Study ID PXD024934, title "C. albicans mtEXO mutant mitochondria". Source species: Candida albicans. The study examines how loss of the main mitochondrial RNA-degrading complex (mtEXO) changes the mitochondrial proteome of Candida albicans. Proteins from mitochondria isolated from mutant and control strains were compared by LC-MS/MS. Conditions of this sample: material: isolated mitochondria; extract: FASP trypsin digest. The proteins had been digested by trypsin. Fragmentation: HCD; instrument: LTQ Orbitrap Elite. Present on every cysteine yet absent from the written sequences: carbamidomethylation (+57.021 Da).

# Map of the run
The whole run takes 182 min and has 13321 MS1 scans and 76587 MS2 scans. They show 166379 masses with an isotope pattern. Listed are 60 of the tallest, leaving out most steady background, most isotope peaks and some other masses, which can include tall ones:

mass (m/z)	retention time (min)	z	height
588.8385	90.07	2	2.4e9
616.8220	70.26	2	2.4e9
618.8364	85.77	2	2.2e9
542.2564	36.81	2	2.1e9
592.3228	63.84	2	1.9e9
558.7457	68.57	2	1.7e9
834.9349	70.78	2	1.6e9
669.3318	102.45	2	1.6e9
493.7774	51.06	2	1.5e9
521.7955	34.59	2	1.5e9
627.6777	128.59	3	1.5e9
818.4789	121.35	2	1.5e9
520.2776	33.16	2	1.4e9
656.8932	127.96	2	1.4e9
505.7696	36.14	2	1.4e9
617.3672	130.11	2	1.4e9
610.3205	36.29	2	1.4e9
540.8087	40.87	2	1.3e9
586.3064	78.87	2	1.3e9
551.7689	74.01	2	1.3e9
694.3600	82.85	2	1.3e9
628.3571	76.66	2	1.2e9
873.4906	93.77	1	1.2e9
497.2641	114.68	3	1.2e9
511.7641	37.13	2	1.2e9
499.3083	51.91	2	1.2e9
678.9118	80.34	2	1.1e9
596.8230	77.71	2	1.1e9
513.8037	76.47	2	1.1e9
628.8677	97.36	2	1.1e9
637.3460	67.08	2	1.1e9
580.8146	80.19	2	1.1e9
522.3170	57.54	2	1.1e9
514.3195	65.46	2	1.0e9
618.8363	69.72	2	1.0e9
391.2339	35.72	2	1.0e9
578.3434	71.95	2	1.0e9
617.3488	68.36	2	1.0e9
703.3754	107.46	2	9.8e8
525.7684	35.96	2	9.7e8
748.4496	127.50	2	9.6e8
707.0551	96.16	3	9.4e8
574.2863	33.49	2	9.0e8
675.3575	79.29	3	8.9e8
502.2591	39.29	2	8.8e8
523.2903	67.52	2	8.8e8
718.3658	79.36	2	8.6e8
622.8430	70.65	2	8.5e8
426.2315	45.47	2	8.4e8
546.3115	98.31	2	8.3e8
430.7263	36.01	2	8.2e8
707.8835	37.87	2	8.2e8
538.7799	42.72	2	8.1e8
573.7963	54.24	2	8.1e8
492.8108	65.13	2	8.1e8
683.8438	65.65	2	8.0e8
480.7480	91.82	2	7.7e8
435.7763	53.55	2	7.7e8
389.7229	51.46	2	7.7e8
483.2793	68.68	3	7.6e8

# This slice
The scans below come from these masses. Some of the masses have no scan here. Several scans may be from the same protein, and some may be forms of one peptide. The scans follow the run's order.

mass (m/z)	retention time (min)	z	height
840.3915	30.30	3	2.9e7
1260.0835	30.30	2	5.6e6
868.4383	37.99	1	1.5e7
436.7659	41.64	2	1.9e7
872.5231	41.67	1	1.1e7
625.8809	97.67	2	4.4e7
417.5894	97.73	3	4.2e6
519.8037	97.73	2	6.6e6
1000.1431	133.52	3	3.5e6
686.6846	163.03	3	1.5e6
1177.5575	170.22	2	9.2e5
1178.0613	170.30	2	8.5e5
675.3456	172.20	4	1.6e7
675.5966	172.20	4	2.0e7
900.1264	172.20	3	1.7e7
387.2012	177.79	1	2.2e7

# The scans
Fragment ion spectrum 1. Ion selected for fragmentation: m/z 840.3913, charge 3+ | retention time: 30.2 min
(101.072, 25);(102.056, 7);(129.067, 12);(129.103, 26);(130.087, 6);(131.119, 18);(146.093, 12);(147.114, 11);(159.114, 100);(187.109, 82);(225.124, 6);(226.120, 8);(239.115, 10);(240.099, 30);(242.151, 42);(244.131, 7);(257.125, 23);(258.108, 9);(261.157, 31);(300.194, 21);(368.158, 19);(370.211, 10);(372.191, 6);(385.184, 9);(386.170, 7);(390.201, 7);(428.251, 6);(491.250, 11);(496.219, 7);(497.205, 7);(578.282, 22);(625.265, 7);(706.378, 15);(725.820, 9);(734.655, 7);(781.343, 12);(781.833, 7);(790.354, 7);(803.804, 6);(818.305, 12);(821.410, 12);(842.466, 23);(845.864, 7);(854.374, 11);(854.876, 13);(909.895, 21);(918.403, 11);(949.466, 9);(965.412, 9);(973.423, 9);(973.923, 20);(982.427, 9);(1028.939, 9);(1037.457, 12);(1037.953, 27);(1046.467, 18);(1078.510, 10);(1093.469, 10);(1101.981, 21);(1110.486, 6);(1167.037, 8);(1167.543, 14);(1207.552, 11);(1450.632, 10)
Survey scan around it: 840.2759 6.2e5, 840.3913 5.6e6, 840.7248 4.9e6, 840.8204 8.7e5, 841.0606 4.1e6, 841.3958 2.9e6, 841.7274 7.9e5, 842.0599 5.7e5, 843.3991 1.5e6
Putative IDs: {"SVLQQQQEQNEEEQDKSTENK": "99%"}
Protein: Mitochondrial 37S ribosomal protein MRP1 (CAALFM_C301850WA, A0A1D8PJB1)
Marked peaks:
| m/z | ion |
|---|---|
| 101.072 | immonium Q |
| 102.056 | immonium E |
| 129.103 | y1-H2O |
| 130.087 | y1-NH3 |
| 147.114 | y1 |
| 159.114 | a2 |
| 187.109 | b2 |
| 240.099 | int(QE-H2O) |
| 242.151 | int(LQ) |
| 244.131 | y2-NH3 |
| 257.125 | int(QQ) |
| 258.108 | int(QE) |
| 261.157 | y2 |
| 300.194 | b3 |
| 368.158 | int(QQE-H2O) |
| 370.211 | int(LQQ) |
| 372.191 | y3-H2O |
| 385.184 | int(QQQ) |
| 386.170 | int(QQE) |
| 390.201 | y3 |
| 428.251 | b4 |
| 491.250 | y4 |
| 578.282 | y5 |
| 706.378 | y6 |
| 725.820 | y12^2+ |
| 781.343 | y13-NH3^2+ |
| 821.410 | y7 |
| 845.864 | y14-NH3^2+ |
| 854.374 | y14^2+ |
| 854.876 | y14^2+ isotope |
| 909.895 | y15-NH3^2+ |
| 918.403 | y15^2+ |
| 949.466 | y8 |
| 973.423 | y16-H2O^2+ |
| 973.923 | y16-NH3^2+ |
| 982.427 | y16^2+ |
| 1037.457 | y17-H2O^2+ |
| 1037.953 | y17-NH3^2+ |
| 1046.467 | y17^2+ |
| 1078.510 | y9 |
| 1101.981 | y18-NH3^2+ |
| 1110.486 | y18^2+ |
| 1167.037 | y19^2+ |
| 1167.543 | y19^2+ isotope |
| 1207.552 | y10 |
| 1450.632 | y12 |

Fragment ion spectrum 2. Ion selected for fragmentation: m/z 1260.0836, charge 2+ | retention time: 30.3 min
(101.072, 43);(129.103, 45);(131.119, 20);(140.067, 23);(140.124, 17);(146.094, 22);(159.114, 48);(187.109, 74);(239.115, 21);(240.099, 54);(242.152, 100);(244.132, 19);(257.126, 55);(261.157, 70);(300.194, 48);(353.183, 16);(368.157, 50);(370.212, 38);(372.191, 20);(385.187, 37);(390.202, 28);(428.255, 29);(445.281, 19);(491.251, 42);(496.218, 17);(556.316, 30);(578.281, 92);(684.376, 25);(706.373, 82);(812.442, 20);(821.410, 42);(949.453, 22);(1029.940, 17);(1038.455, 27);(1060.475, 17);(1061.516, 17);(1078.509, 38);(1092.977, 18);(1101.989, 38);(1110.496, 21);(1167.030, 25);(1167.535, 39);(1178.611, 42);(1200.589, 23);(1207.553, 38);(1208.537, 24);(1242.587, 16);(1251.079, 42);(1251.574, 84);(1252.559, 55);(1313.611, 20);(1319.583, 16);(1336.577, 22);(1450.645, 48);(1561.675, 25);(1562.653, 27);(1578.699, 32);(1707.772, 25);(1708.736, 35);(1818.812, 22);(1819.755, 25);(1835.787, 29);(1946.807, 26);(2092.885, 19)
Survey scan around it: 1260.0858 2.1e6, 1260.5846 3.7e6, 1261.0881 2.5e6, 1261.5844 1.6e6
Same neutral mass as scan 1, in a different charge state and at about the same time. The peaks in common include scan 1's y6, y7, y8, y9, y10, y12, y18^2+ and y19^2+.
Putative IDs: {"SVLQQQQEQNEEEQDKSTENK": "99%"}
Protein: Mitochondrial 37S ribosomal protein MRP1 (CAALFM_C301850WA, A0A1D8PJB1)
Marked peaks:
| m/z | ion |
|---|---|
| 101.072 | immonium Q |
| 129.103 | y1-H2O |
| 159.114 | a2 |
| 187.109 | b2 |
| 242.152 | int(LQ) |
| 244.132 | y2-NH3 |
| 257.126 | int(QQ) |
| 261.157 | y2 |
| 300.194 | b3 |
| 370.212 | int(LQQ) |
| 372.191 | y3-H2O |
| 385.187 | int(QQQ) |
| 390.202 | y3 |
| 428.255 | b4 |
| 491.251 | y4 |
| 556.316 | b5 |
| 578.281 | y5 |
| 684.376 | b6 |
| 706.373 | y6 |
| 812.442 | b7 |
| 821.410 | y7 |
| 949.453 | y8 |
| 1060.475 | y9-H2O |
| 1078.509 | y9 |
| 1101.989 | y18-NH3^2+ |
| 1110.496 | y18^2+ |
| 1167.030 | y19^2+ |
| 1167.535 | y19^2+ isotope |
| 1207.553 | y10 |
| 1251.079 | p-H2O^2+ |
| 1251.574 | p-NH3^2+ |
| 1319.583 | y11-NH3 |
| 1336.577 | y11 |
| 1450.645 | y12 |
| 1561.675 | y13-NH3 |
| 1578.699 | y13 |
| 1707.772 | y14 |
| 1818.812 | y15-NH3 |
| 1835.787 | y15 |
| 1946.807 | y16-NH3 |

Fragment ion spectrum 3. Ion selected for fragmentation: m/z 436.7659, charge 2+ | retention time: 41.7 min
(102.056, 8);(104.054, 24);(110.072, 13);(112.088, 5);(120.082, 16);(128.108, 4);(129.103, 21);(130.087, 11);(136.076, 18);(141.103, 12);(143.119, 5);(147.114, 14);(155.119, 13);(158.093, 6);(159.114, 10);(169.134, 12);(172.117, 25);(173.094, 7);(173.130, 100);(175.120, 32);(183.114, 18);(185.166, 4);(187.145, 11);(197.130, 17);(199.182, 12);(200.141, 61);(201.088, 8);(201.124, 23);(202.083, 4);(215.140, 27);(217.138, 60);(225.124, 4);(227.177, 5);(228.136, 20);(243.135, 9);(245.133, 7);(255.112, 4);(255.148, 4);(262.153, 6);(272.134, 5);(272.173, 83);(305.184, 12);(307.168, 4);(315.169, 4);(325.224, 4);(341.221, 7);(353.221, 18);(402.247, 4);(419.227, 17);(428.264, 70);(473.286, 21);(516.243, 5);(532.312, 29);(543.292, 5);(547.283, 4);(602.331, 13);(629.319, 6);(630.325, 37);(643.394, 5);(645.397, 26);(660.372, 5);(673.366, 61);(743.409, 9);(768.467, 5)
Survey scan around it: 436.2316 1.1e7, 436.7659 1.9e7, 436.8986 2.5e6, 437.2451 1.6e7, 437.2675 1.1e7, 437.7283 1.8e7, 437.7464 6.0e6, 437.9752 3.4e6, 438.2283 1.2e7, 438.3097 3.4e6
Putative IDs: {"NLIINSAK": "98%"}
Protein: Mitochondrial 37S ribosomal protein MRP1 (CAALFM_C301850WA, A0A1D8PJB1)
Marked peaks:
| m/z | ion |
|---|---|
| 129.103 | y1-H2O |
| 130.087 | y1-NH3 |
| 147.114 | y1 |
| 200.141 | a2 |
| 201.124 | y2-NH3 |
| 228.136 | b2 |
| 305.184 | y3 |
| 341.221 | b3 |
| 419.227 | y4 |
| 532.312 | y5 |
| 645.397 | y6 |
Probable co-eluting peptide: SIAEALNR (2+), giving y1 175.120, y3 402.247, y4 473.286, y5 602.331, y6 673.366

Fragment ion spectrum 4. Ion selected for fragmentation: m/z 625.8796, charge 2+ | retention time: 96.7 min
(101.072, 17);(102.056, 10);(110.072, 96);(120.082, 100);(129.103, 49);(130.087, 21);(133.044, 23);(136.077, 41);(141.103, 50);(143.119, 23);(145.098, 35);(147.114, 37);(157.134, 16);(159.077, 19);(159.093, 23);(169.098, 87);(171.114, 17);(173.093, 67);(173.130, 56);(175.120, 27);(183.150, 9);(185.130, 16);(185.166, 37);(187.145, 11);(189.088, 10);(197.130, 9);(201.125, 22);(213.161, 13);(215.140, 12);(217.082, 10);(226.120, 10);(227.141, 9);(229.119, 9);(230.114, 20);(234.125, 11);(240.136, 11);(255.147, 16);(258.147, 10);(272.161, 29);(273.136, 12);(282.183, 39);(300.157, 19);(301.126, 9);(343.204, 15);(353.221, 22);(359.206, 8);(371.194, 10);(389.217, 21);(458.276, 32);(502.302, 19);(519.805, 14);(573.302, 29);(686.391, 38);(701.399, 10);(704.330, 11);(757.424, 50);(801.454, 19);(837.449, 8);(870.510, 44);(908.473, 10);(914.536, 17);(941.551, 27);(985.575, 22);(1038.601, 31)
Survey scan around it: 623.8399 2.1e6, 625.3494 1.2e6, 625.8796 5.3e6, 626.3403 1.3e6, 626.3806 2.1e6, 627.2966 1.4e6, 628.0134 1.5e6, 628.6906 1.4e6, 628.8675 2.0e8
Putative IDs: {"LVPALAIDVSPR": "99%"}
Protein: Mitochondrial 37S ribosomal protein MRP1 (CAALFM_C301850WA, A0A1D8PJB1)
Marked peaks:
| m/z | ion |
|---|---|
| 175.120 | y1 |
| 185.166 | a2 |
| 213.161 | b2 |
| 255.147 | y2-NH3 |
| 282.183 | int(PAL) |
| 300.157 | int(AID) |
| 353.221 | int(PALA) |
| 359.206 | y3 |
| 458.276 | y4 |
| 519.805 | y10^2+ |
| 573.302 | y5 |
| 686.391 | y6 |
| 757.424 | y7 |
| 870.510 | y8 |
| 941.551 | y9 |
| 1038.601 | y10 |

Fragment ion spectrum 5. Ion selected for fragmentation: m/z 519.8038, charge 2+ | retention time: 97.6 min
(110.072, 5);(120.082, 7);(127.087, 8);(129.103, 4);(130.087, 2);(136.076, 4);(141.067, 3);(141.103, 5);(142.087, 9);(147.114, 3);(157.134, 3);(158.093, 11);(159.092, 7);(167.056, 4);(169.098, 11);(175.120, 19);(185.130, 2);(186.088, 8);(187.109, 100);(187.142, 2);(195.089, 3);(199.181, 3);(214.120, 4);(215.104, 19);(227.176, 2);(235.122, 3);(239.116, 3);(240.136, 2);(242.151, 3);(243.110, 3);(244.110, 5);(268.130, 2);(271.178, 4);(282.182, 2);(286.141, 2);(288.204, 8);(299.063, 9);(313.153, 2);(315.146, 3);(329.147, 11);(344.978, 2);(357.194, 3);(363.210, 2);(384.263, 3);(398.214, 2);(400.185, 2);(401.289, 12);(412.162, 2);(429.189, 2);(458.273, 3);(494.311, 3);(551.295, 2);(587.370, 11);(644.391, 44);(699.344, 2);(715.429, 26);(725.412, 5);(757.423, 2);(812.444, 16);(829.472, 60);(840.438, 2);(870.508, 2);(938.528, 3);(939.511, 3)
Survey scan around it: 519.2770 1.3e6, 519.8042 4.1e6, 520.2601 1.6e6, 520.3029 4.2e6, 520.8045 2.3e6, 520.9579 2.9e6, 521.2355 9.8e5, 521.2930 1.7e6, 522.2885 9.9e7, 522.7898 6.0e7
Putative IDs: {"PALAIDVSPR": "25%"}
Protein: Mitochondrial 37S ribosomal protein MRP1 (CAALFM_C301850WA, A0A1D8PJB1), if the peptide is right
Marked peaks:
| m/z | ion |
|---|---|
| 141.103 | a2 |
| 158.093 | y1-NH3 |
| 169.098 | b2 |
| 175.120 | y1 |
| 282.182 | b3 |
| 458.273 | y4 |
| 757.423 | y7 |
| 870.508 | y8 |

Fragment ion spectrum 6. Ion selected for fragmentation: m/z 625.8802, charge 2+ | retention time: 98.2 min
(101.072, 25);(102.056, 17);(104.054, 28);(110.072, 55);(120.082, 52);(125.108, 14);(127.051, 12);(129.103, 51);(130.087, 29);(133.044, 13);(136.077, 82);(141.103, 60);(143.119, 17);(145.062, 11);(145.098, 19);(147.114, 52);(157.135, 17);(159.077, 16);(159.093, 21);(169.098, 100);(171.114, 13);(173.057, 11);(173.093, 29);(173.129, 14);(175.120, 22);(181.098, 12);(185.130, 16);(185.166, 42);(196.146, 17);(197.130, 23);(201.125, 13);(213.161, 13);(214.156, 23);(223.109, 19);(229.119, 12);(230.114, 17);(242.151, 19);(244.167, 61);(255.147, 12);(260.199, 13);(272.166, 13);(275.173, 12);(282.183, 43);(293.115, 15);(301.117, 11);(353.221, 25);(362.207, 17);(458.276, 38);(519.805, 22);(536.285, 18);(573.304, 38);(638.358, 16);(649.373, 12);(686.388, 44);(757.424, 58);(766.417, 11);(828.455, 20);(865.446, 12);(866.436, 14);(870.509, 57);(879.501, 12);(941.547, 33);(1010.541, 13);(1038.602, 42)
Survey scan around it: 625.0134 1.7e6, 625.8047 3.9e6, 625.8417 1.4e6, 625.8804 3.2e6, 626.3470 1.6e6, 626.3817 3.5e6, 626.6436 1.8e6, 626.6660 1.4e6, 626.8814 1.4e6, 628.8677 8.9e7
Same precursor as scan 4, but 2 min later. The peaks in common include scan 4's y4, y5, y6, y7, y8, y9, y10 and y10^2+.
Putative IDs: {"LVPALAIDVSPR": "99%"}
Protein: Mitochondrial 37S ribosomal protein MRP1 (CAALFM_C301850WA, A0A1D8PJB1)
Marked peaks:
| m/z | ion |
|---|---|
| 175.120 | y1 |
| 185.166 | a2 |
| 213.161 | b2 |
| 255.147 | y2-NH3 |
| 282.183 | int(PAL) |
| 353.221 | int(PALA) |
| 458.276 | y4 |
| 519.805 | y10^2+ |
| 573.304 | y5 |
| 686.388 | y6 |
| 757.424 | y7 |
| 870.509 | y8 |
| 941.547 | y9 |
| 1038.602 | y10 |

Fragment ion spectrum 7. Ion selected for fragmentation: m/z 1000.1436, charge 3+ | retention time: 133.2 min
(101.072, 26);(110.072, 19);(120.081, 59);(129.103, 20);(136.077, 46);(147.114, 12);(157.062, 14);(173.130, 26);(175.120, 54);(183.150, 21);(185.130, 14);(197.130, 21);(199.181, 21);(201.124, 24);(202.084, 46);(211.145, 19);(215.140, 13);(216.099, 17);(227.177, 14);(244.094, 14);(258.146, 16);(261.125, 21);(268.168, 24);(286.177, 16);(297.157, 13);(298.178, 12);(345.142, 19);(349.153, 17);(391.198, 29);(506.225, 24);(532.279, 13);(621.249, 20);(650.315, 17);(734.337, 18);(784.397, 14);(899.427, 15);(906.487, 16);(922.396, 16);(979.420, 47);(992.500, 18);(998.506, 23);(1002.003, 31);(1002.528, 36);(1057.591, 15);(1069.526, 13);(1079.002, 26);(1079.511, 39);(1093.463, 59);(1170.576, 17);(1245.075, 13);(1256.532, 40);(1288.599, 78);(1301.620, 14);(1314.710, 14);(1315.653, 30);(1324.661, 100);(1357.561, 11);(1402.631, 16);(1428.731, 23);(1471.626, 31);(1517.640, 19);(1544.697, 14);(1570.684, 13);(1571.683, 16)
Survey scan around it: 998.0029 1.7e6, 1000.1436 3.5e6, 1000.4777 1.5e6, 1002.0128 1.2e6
Putative IDs: {"SNFSSPLFHNLAIVNTYNGGMIDDSER": "99%"}
Protein: Mitochondrial 37S ribosomal protein MRP1 (CAALFM_C301850WA, A0A1D8PJB1)
Marked peaks:
| m/z | ion |
|---|---|
| 110.072 | immonium H |
| 120.081 | immonium F |
| 136.077 | immonium Y |
| 175.120 | y1 |
| 183.150 | int(PL-CO) |
| 185.130 | int(LA) |
| 202.084 | b2 |
| 211.145 | int(PL) |
| 216.099 | int(NT) |
| 298.178 | int(SPL) |
| 349.153 | b3 |
| 391.198 | y3 |
| 506.225 | y4 |
| 621.249 | y5 |
| 734.337 | y6 |
| 922.396 | y8 |
| 979.420 | y9 |
| 1002.003 | b18-NH3^2+ |
| 1093.463 | y10 |
| 1256.532 | y11 |
| 1315.653 | b12 |
| 1357.561 | y12 |
| 1428.731 | b13 |
| 1471.626 | y13 |
| 1570.684 | y14 |
| 1571.683 | y14 isotope |

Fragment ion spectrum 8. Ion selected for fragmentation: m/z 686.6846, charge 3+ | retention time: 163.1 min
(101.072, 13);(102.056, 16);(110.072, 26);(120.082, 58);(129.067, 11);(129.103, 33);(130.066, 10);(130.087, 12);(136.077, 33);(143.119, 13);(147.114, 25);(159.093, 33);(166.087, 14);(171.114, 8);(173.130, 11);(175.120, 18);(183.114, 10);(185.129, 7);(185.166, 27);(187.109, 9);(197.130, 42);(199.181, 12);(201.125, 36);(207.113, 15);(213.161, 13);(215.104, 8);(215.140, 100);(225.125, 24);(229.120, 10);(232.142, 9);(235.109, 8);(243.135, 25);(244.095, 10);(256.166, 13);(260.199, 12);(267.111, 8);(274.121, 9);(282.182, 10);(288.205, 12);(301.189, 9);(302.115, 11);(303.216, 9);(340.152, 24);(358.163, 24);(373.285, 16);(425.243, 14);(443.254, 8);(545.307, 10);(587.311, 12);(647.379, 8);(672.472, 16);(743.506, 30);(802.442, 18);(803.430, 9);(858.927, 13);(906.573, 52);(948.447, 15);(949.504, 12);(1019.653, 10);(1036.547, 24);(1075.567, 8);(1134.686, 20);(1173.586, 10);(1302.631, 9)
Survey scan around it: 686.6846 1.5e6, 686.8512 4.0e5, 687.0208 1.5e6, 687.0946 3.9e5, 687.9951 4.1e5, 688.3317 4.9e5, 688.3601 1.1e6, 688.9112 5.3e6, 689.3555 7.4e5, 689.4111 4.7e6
Putative IDs: {"ELVDWIEHSFGSIQELR": "99%"}
Protein: Mitochondrial 37S ribosomal protein MRP1 (CAALFM_C301850WA, A0A1D8PJB1)
Marked peaks:
| m/z | ion |
|---|---|
| 101.072 | immonium Q |
| 102.056 | a1 |
| 110.072 | immonium H |
| 120.082 | immonium F |
| 159.093 | immonium W |
| 175.120 | y1 |
| 215.140 | a2 |
| 225.125 | b2-H2O |
| 243.135 | b2 |
| 288.205 | y2 |
| 545.307 | y4 |
| 587.311 | y10^2+ |
| 802.442 | y7 |
| 858.927 | y14^2+ |
| 949.504 | y8 |
| 1036.547 | y9 |
| 1173.586 | y10 |
| 1302.631 | y11 |

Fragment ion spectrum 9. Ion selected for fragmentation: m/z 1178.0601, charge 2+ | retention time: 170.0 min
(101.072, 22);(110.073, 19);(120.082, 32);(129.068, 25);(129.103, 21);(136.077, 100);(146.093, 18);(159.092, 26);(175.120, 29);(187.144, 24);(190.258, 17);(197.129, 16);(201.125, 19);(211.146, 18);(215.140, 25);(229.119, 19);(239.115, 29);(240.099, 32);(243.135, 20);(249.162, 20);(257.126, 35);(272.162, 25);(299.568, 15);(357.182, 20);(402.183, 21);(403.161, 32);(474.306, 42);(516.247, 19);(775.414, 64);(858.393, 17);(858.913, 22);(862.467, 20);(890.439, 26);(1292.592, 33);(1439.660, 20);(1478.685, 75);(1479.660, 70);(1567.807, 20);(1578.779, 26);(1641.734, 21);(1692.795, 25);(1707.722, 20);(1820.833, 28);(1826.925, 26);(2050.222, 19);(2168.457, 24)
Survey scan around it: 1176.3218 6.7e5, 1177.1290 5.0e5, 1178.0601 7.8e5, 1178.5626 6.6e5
Putative IDs: {"QQYLENVWECIDWDIVSR picked at isotope +2": "90%"}
Protein: Mitochondrial 37S ribosomal protein MRP1 (CAALFM_C301850WA, A0A1D8PJB1)
Marked peaks:
| m/z | ion |
|---|---|
| 101.072 | a1 |
| 136.077 | immonium Y |
| 159.092 | immonium W |
| 175.120 | y1 |
| 201.125 | int(ID-CO) |
| 215.140 | int(LE-CO) |
| 229.119 | int(ID) |
| 239.115 | b2-H2O |
| 240.099 | b2-NH3 |
| 243.135 | int(LE) |
| 257.126 | b2 |
| 402.183 | b3-H2O |
| 403.161 | b3-NH3 |
| 474.306 | y4 |
| 516.247 | b4-NH3 |
| 775.414 | y6 |
| 858.393 | b7-NH3 |
| 890.439 | y7 |
| 1292.592 | y10 |
| 1478.685 | y11 |
| 1820.833 | y14 |

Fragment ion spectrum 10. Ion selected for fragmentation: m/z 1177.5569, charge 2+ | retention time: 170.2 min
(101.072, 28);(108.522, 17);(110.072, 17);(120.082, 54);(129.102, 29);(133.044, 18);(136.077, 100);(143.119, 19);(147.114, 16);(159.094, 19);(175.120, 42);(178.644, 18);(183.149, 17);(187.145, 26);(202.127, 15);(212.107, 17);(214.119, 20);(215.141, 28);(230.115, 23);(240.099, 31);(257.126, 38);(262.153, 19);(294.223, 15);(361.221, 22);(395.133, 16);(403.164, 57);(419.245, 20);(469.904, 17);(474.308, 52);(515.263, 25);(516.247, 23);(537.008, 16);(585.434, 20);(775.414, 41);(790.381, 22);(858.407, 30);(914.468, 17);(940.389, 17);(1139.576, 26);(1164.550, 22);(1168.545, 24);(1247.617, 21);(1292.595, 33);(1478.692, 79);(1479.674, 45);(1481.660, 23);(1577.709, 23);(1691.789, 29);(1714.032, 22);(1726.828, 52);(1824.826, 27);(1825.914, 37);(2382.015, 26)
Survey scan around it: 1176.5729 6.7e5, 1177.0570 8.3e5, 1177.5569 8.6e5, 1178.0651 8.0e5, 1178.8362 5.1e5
Putative IDs: {"QQYLENVWECIDWDIVSR picked at isotope +1": "99%"}
Protein: Mitochondrial 37S ribosomal protein MRP1 (CAALFM_C301850WA, A0A1D8PJB1)
Marked peaks:
| m/z | ion |
|---|---|
| 101.072 | a1 |
| 133.044 | immonium C(cam) |
| 136.077 | immonium Y |
| 159.094 | immonium W |
| 175.120 | y1 |
| 214.119 | int(NV) |
| 240.099 | b2-NH3 |
| 257.126 | b2 |
| 262.153 | y2 |
| 361.221 | y3 |
| 403.164 | b3-NH3 |
| 474.308 | y4 |
| 515.263 | b4-H2O |
| 516.247 | b4-NH3 |
| 775.414 | y6 |
| 858.407 | b7-NH3 |
| 1168.545 | p-NH3^2+ |
| 1292.595 | y10 |
| 1478.692 | y11 |
| 1691.789 | y13 |

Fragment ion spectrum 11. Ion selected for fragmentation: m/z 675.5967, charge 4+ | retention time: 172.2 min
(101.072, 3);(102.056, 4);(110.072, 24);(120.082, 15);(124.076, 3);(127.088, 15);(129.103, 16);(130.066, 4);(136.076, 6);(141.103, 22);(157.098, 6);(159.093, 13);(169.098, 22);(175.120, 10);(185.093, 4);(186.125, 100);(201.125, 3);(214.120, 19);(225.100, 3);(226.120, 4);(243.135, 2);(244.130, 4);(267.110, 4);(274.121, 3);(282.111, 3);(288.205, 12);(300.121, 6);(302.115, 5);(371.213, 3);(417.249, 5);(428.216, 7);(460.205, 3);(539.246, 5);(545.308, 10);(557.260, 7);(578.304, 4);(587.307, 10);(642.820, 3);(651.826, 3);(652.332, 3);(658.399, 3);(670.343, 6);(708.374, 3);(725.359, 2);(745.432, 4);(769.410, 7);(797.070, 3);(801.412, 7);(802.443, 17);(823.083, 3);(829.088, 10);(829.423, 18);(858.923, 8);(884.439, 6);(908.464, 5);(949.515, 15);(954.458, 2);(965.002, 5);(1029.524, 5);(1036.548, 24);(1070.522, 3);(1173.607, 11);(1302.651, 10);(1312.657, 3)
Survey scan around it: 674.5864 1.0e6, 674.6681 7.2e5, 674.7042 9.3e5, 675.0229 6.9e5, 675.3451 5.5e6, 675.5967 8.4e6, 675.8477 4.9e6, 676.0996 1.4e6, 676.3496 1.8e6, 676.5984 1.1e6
Putative IDs: {"NVPSDKELVDWIEHSFGSIQELR picked at isotope +1": "98%"}
Protein: Mitochondrial 37S ribosomal protein MRP1 (CAALFM_C301850WA, A0A1D8PJB1)
Marked peaks:
| m/z | ion |
|---|---|
| 101.072 | immonium Q |
| 102.056 | immonium E |
| 110.072 | immonium H |
| 120.082 | immonium F |
| 157.098 | int(PS-CO) |
| 159.093 | immonium W |
| 175.120 | y1 |
| 185.093 | int(PS) |
| 186.125 | a2 |
| 201.125 | int(SI) |
| 214.120 | b2 |
| 225.100 | int(HS) |
| 243.135 | int(EL) |
| 244.130 | int(DK) |
| 267.110 | int(EH) |
| 274.121 | int(DW-CO) |
| 282.111 | int(PSD-H2O) |
| 288.205 | y2 |
| 300.121 | int(PSD) |
| 302.115 | int(DW) |
| 417.249 | y3 |
| 428.216 | int(PSDK) |
| 460.205 | int(SDKE) |
| 545.308 | y4 |
| 557.260 | int(PSDKE) |
| 578.304 | y10-H2O^2+ |
| 587.307 | y10^2+ |
| 642.820 | y11-H2O^2+ |
| 651.826 | y11^2+ |
| 652.332 | y11^2+ isotope |
| 670.343 | int(PSDKEL) |
| 708.374 | y12^2+ |
| 745.432 | y6 |
| 801.412 | y13^2+ |
| 802.443 | y7 |
| 829.088 | y21^3+ |
| 829.423 | y21^3+ isotope |
| 858.923 | y14^2+ |
| 908.464 | y15^2+ |
| 949.515 | y8 |
| 965.002 | y16^2+ |
| 1029.524 | y17^2+ |
| 1036.548 | y9 |
| 1173.607 | y10 |
| 1302.651 | y11 |

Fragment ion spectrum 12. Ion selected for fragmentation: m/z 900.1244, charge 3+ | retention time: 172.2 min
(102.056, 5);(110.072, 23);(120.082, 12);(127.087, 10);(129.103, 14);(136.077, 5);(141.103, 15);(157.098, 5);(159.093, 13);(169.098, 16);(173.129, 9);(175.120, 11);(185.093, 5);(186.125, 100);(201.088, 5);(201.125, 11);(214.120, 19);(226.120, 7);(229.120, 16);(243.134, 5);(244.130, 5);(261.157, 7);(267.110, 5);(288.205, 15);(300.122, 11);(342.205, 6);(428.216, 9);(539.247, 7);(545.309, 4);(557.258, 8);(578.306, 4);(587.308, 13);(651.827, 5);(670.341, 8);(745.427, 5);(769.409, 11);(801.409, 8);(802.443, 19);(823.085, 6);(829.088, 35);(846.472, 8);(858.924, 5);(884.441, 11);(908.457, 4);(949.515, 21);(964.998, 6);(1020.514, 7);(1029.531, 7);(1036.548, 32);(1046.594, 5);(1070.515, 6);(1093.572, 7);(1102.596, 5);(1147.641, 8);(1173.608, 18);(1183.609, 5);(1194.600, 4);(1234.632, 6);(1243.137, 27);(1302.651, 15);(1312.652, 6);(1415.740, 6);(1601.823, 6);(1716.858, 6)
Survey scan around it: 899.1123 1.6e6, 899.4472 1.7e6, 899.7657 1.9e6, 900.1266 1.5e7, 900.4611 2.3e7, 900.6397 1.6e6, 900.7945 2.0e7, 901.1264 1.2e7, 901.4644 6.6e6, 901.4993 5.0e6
Relative to scan 8, the neutral mass is about 640.32 Da heavier. The peaks in common include scan 8's y4, y7, y8, y9, y10, y10^2+, y11 and y14^2+.
Putative IDs: {"NVPSDKELVDWIEHSFGSIQELR": "99%"}
Protein: Mitochondrial 37S ribosomal protein MRP1 (CAALFM_C301850WA, A0A1D8PJB1)
Marked peaks:
| m/z | ion |
|---|---|
| 102.056 | immonium E |
| 110.072 | immonium H |
| 120.082 | immonium F |
| 157.098 | int(PS-CO) |
| 159.093 | immonium W |
| 173.129 | int(SI-CO) |
| 175.120 | y1 |
| 185.093 | int(PS) |
| 186.125 | a2 |
| 201.125 | int(SI) |
| 214.120 | b2 |
| 243.134 | int(EL) |
| 244.130 | int(DK) |
| 267.110 | int(EH) |
| 288.205 | y2 |
| 300.122 | int(PSD) |
| 342.205 | int(ELV) |
| 428.216 | int(PSDK) |
| 545.309 | y4 |
| 557.258 | int(PSDKE) |
| 578.306 | y10-H2O^2+ |
| 587.308 | y10^2+ |
| 651.827 | y11^2+ |
| 670.341 | int(PSDKEL) |
| 745.427 | y6 |
| 801.409 | y13^2+ |
| 802.443 | y7 |
| 829.088 | y21^3+ |
| 858.924 | y14^2+ |
| 908.457 | y15^2+ |
| 949.515 | y8 |
| 964.998 | y16^2+ |
| 1020.514 | y17-H2O^2+ |
| 1029.531 | y17^2+ |
| 1036.548 | y9 |
| 1093.572 | y18^2+ |
| 1173.608 | y10 |
| 1194.600 | y20^2+ |
| 1234.632 | y21-NH3^2+ |
| 1243.137 | y21^2+ |
| 1302.651 | y11 |
| 1415.740 | y12 |
| 1601.823 | y13 |
| 1716.858 | y14 |

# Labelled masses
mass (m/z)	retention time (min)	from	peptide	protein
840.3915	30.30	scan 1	SVLQQQQEQNEEEQDKSTENK	Mitochondrial 37S ribosomal protein MRP1 (A0A1D8PJB1)
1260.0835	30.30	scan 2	SVLQQQQEQNEEEQDKSTENK	Mitochondrial 37S ribosomal protein MRP1 (A0A1D8PJB1)
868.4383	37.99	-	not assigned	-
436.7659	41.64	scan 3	NLIINSAK	Mitochondrial 37S ribosomal protein MRP1 (A0A1D8PJB1)
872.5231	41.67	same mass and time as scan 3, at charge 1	NLIINSAK	Mitochondrial 37S ribosomal protein MRP1 (A0A1D8PJB1)
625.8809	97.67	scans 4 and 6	LVPALAIDVSPR	Mitochondrial 37S ribosomal protein MRP1 (A0A1D8PJB1)
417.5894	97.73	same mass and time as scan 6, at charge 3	LVPALAIDVSPR	Mitochondrial 37S ribosomal protein MRP1 (A0A1D8PJB1)
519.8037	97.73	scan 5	PALAIDVSPR (only a guess)	Mitochondrial 37S ribosomal protein MRP1 (A0A1D8PJB1), if the peptide is right
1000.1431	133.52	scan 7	SNFSSPLFHNLAIVNTYNGGMIDDSER	Mitochondrial 37S ribosomal protein MRP1 (A0A1D8PJB1)
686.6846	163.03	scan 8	ELVDWIEHSFGSIQELR	Mitochondrial 37S ribosomal protein MRP1 (A0A1D8PJB1)
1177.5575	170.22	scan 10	QQYLENVWECIDWDIVSR picked at isotope +1	Mitochondrial 37S ribosomal protein MRP1 (A0A1D8PJB1)
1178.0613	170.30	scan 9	QQYLENVWECIDWDIVSR picked at isotope +2	Mitochondrial 37S ribosomal protein MRP1 (A0A1D8PJB1)
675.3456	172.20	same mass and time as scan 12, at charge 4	NVPSDKELVDWIEHSFGSIQELR	Mitochondrial 37S ribosomal protein MRP1 (A0A1D8PJB1)
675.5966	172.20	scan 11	NVPSDKELVDWIEHSFGSIQELR picked at isotope +1	Mitochondrial 37S ribosomal protein MRP1 (A0A1D8PJB1)
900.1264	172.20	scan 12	NVPSDKELVDWIEHSFGSIQELR	Mitochondrial 37S ribosomal protein MRP1 (A0A1D8PJB1)
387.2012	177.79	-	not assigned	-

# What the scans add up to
- Scans 1, 2, 3, 4, 6, 7, 8, 9, 10, 11 and 12: 7 peptides of Mitochondrial 37S ribosomal protein MRP1 (CAALFM_C301850WA, A0A1D8PJB1). These scans cover residues 161-191, 215-241, 250-270, 299-310 and 322-339 of its 351 residues. Scan 5 may belong here too.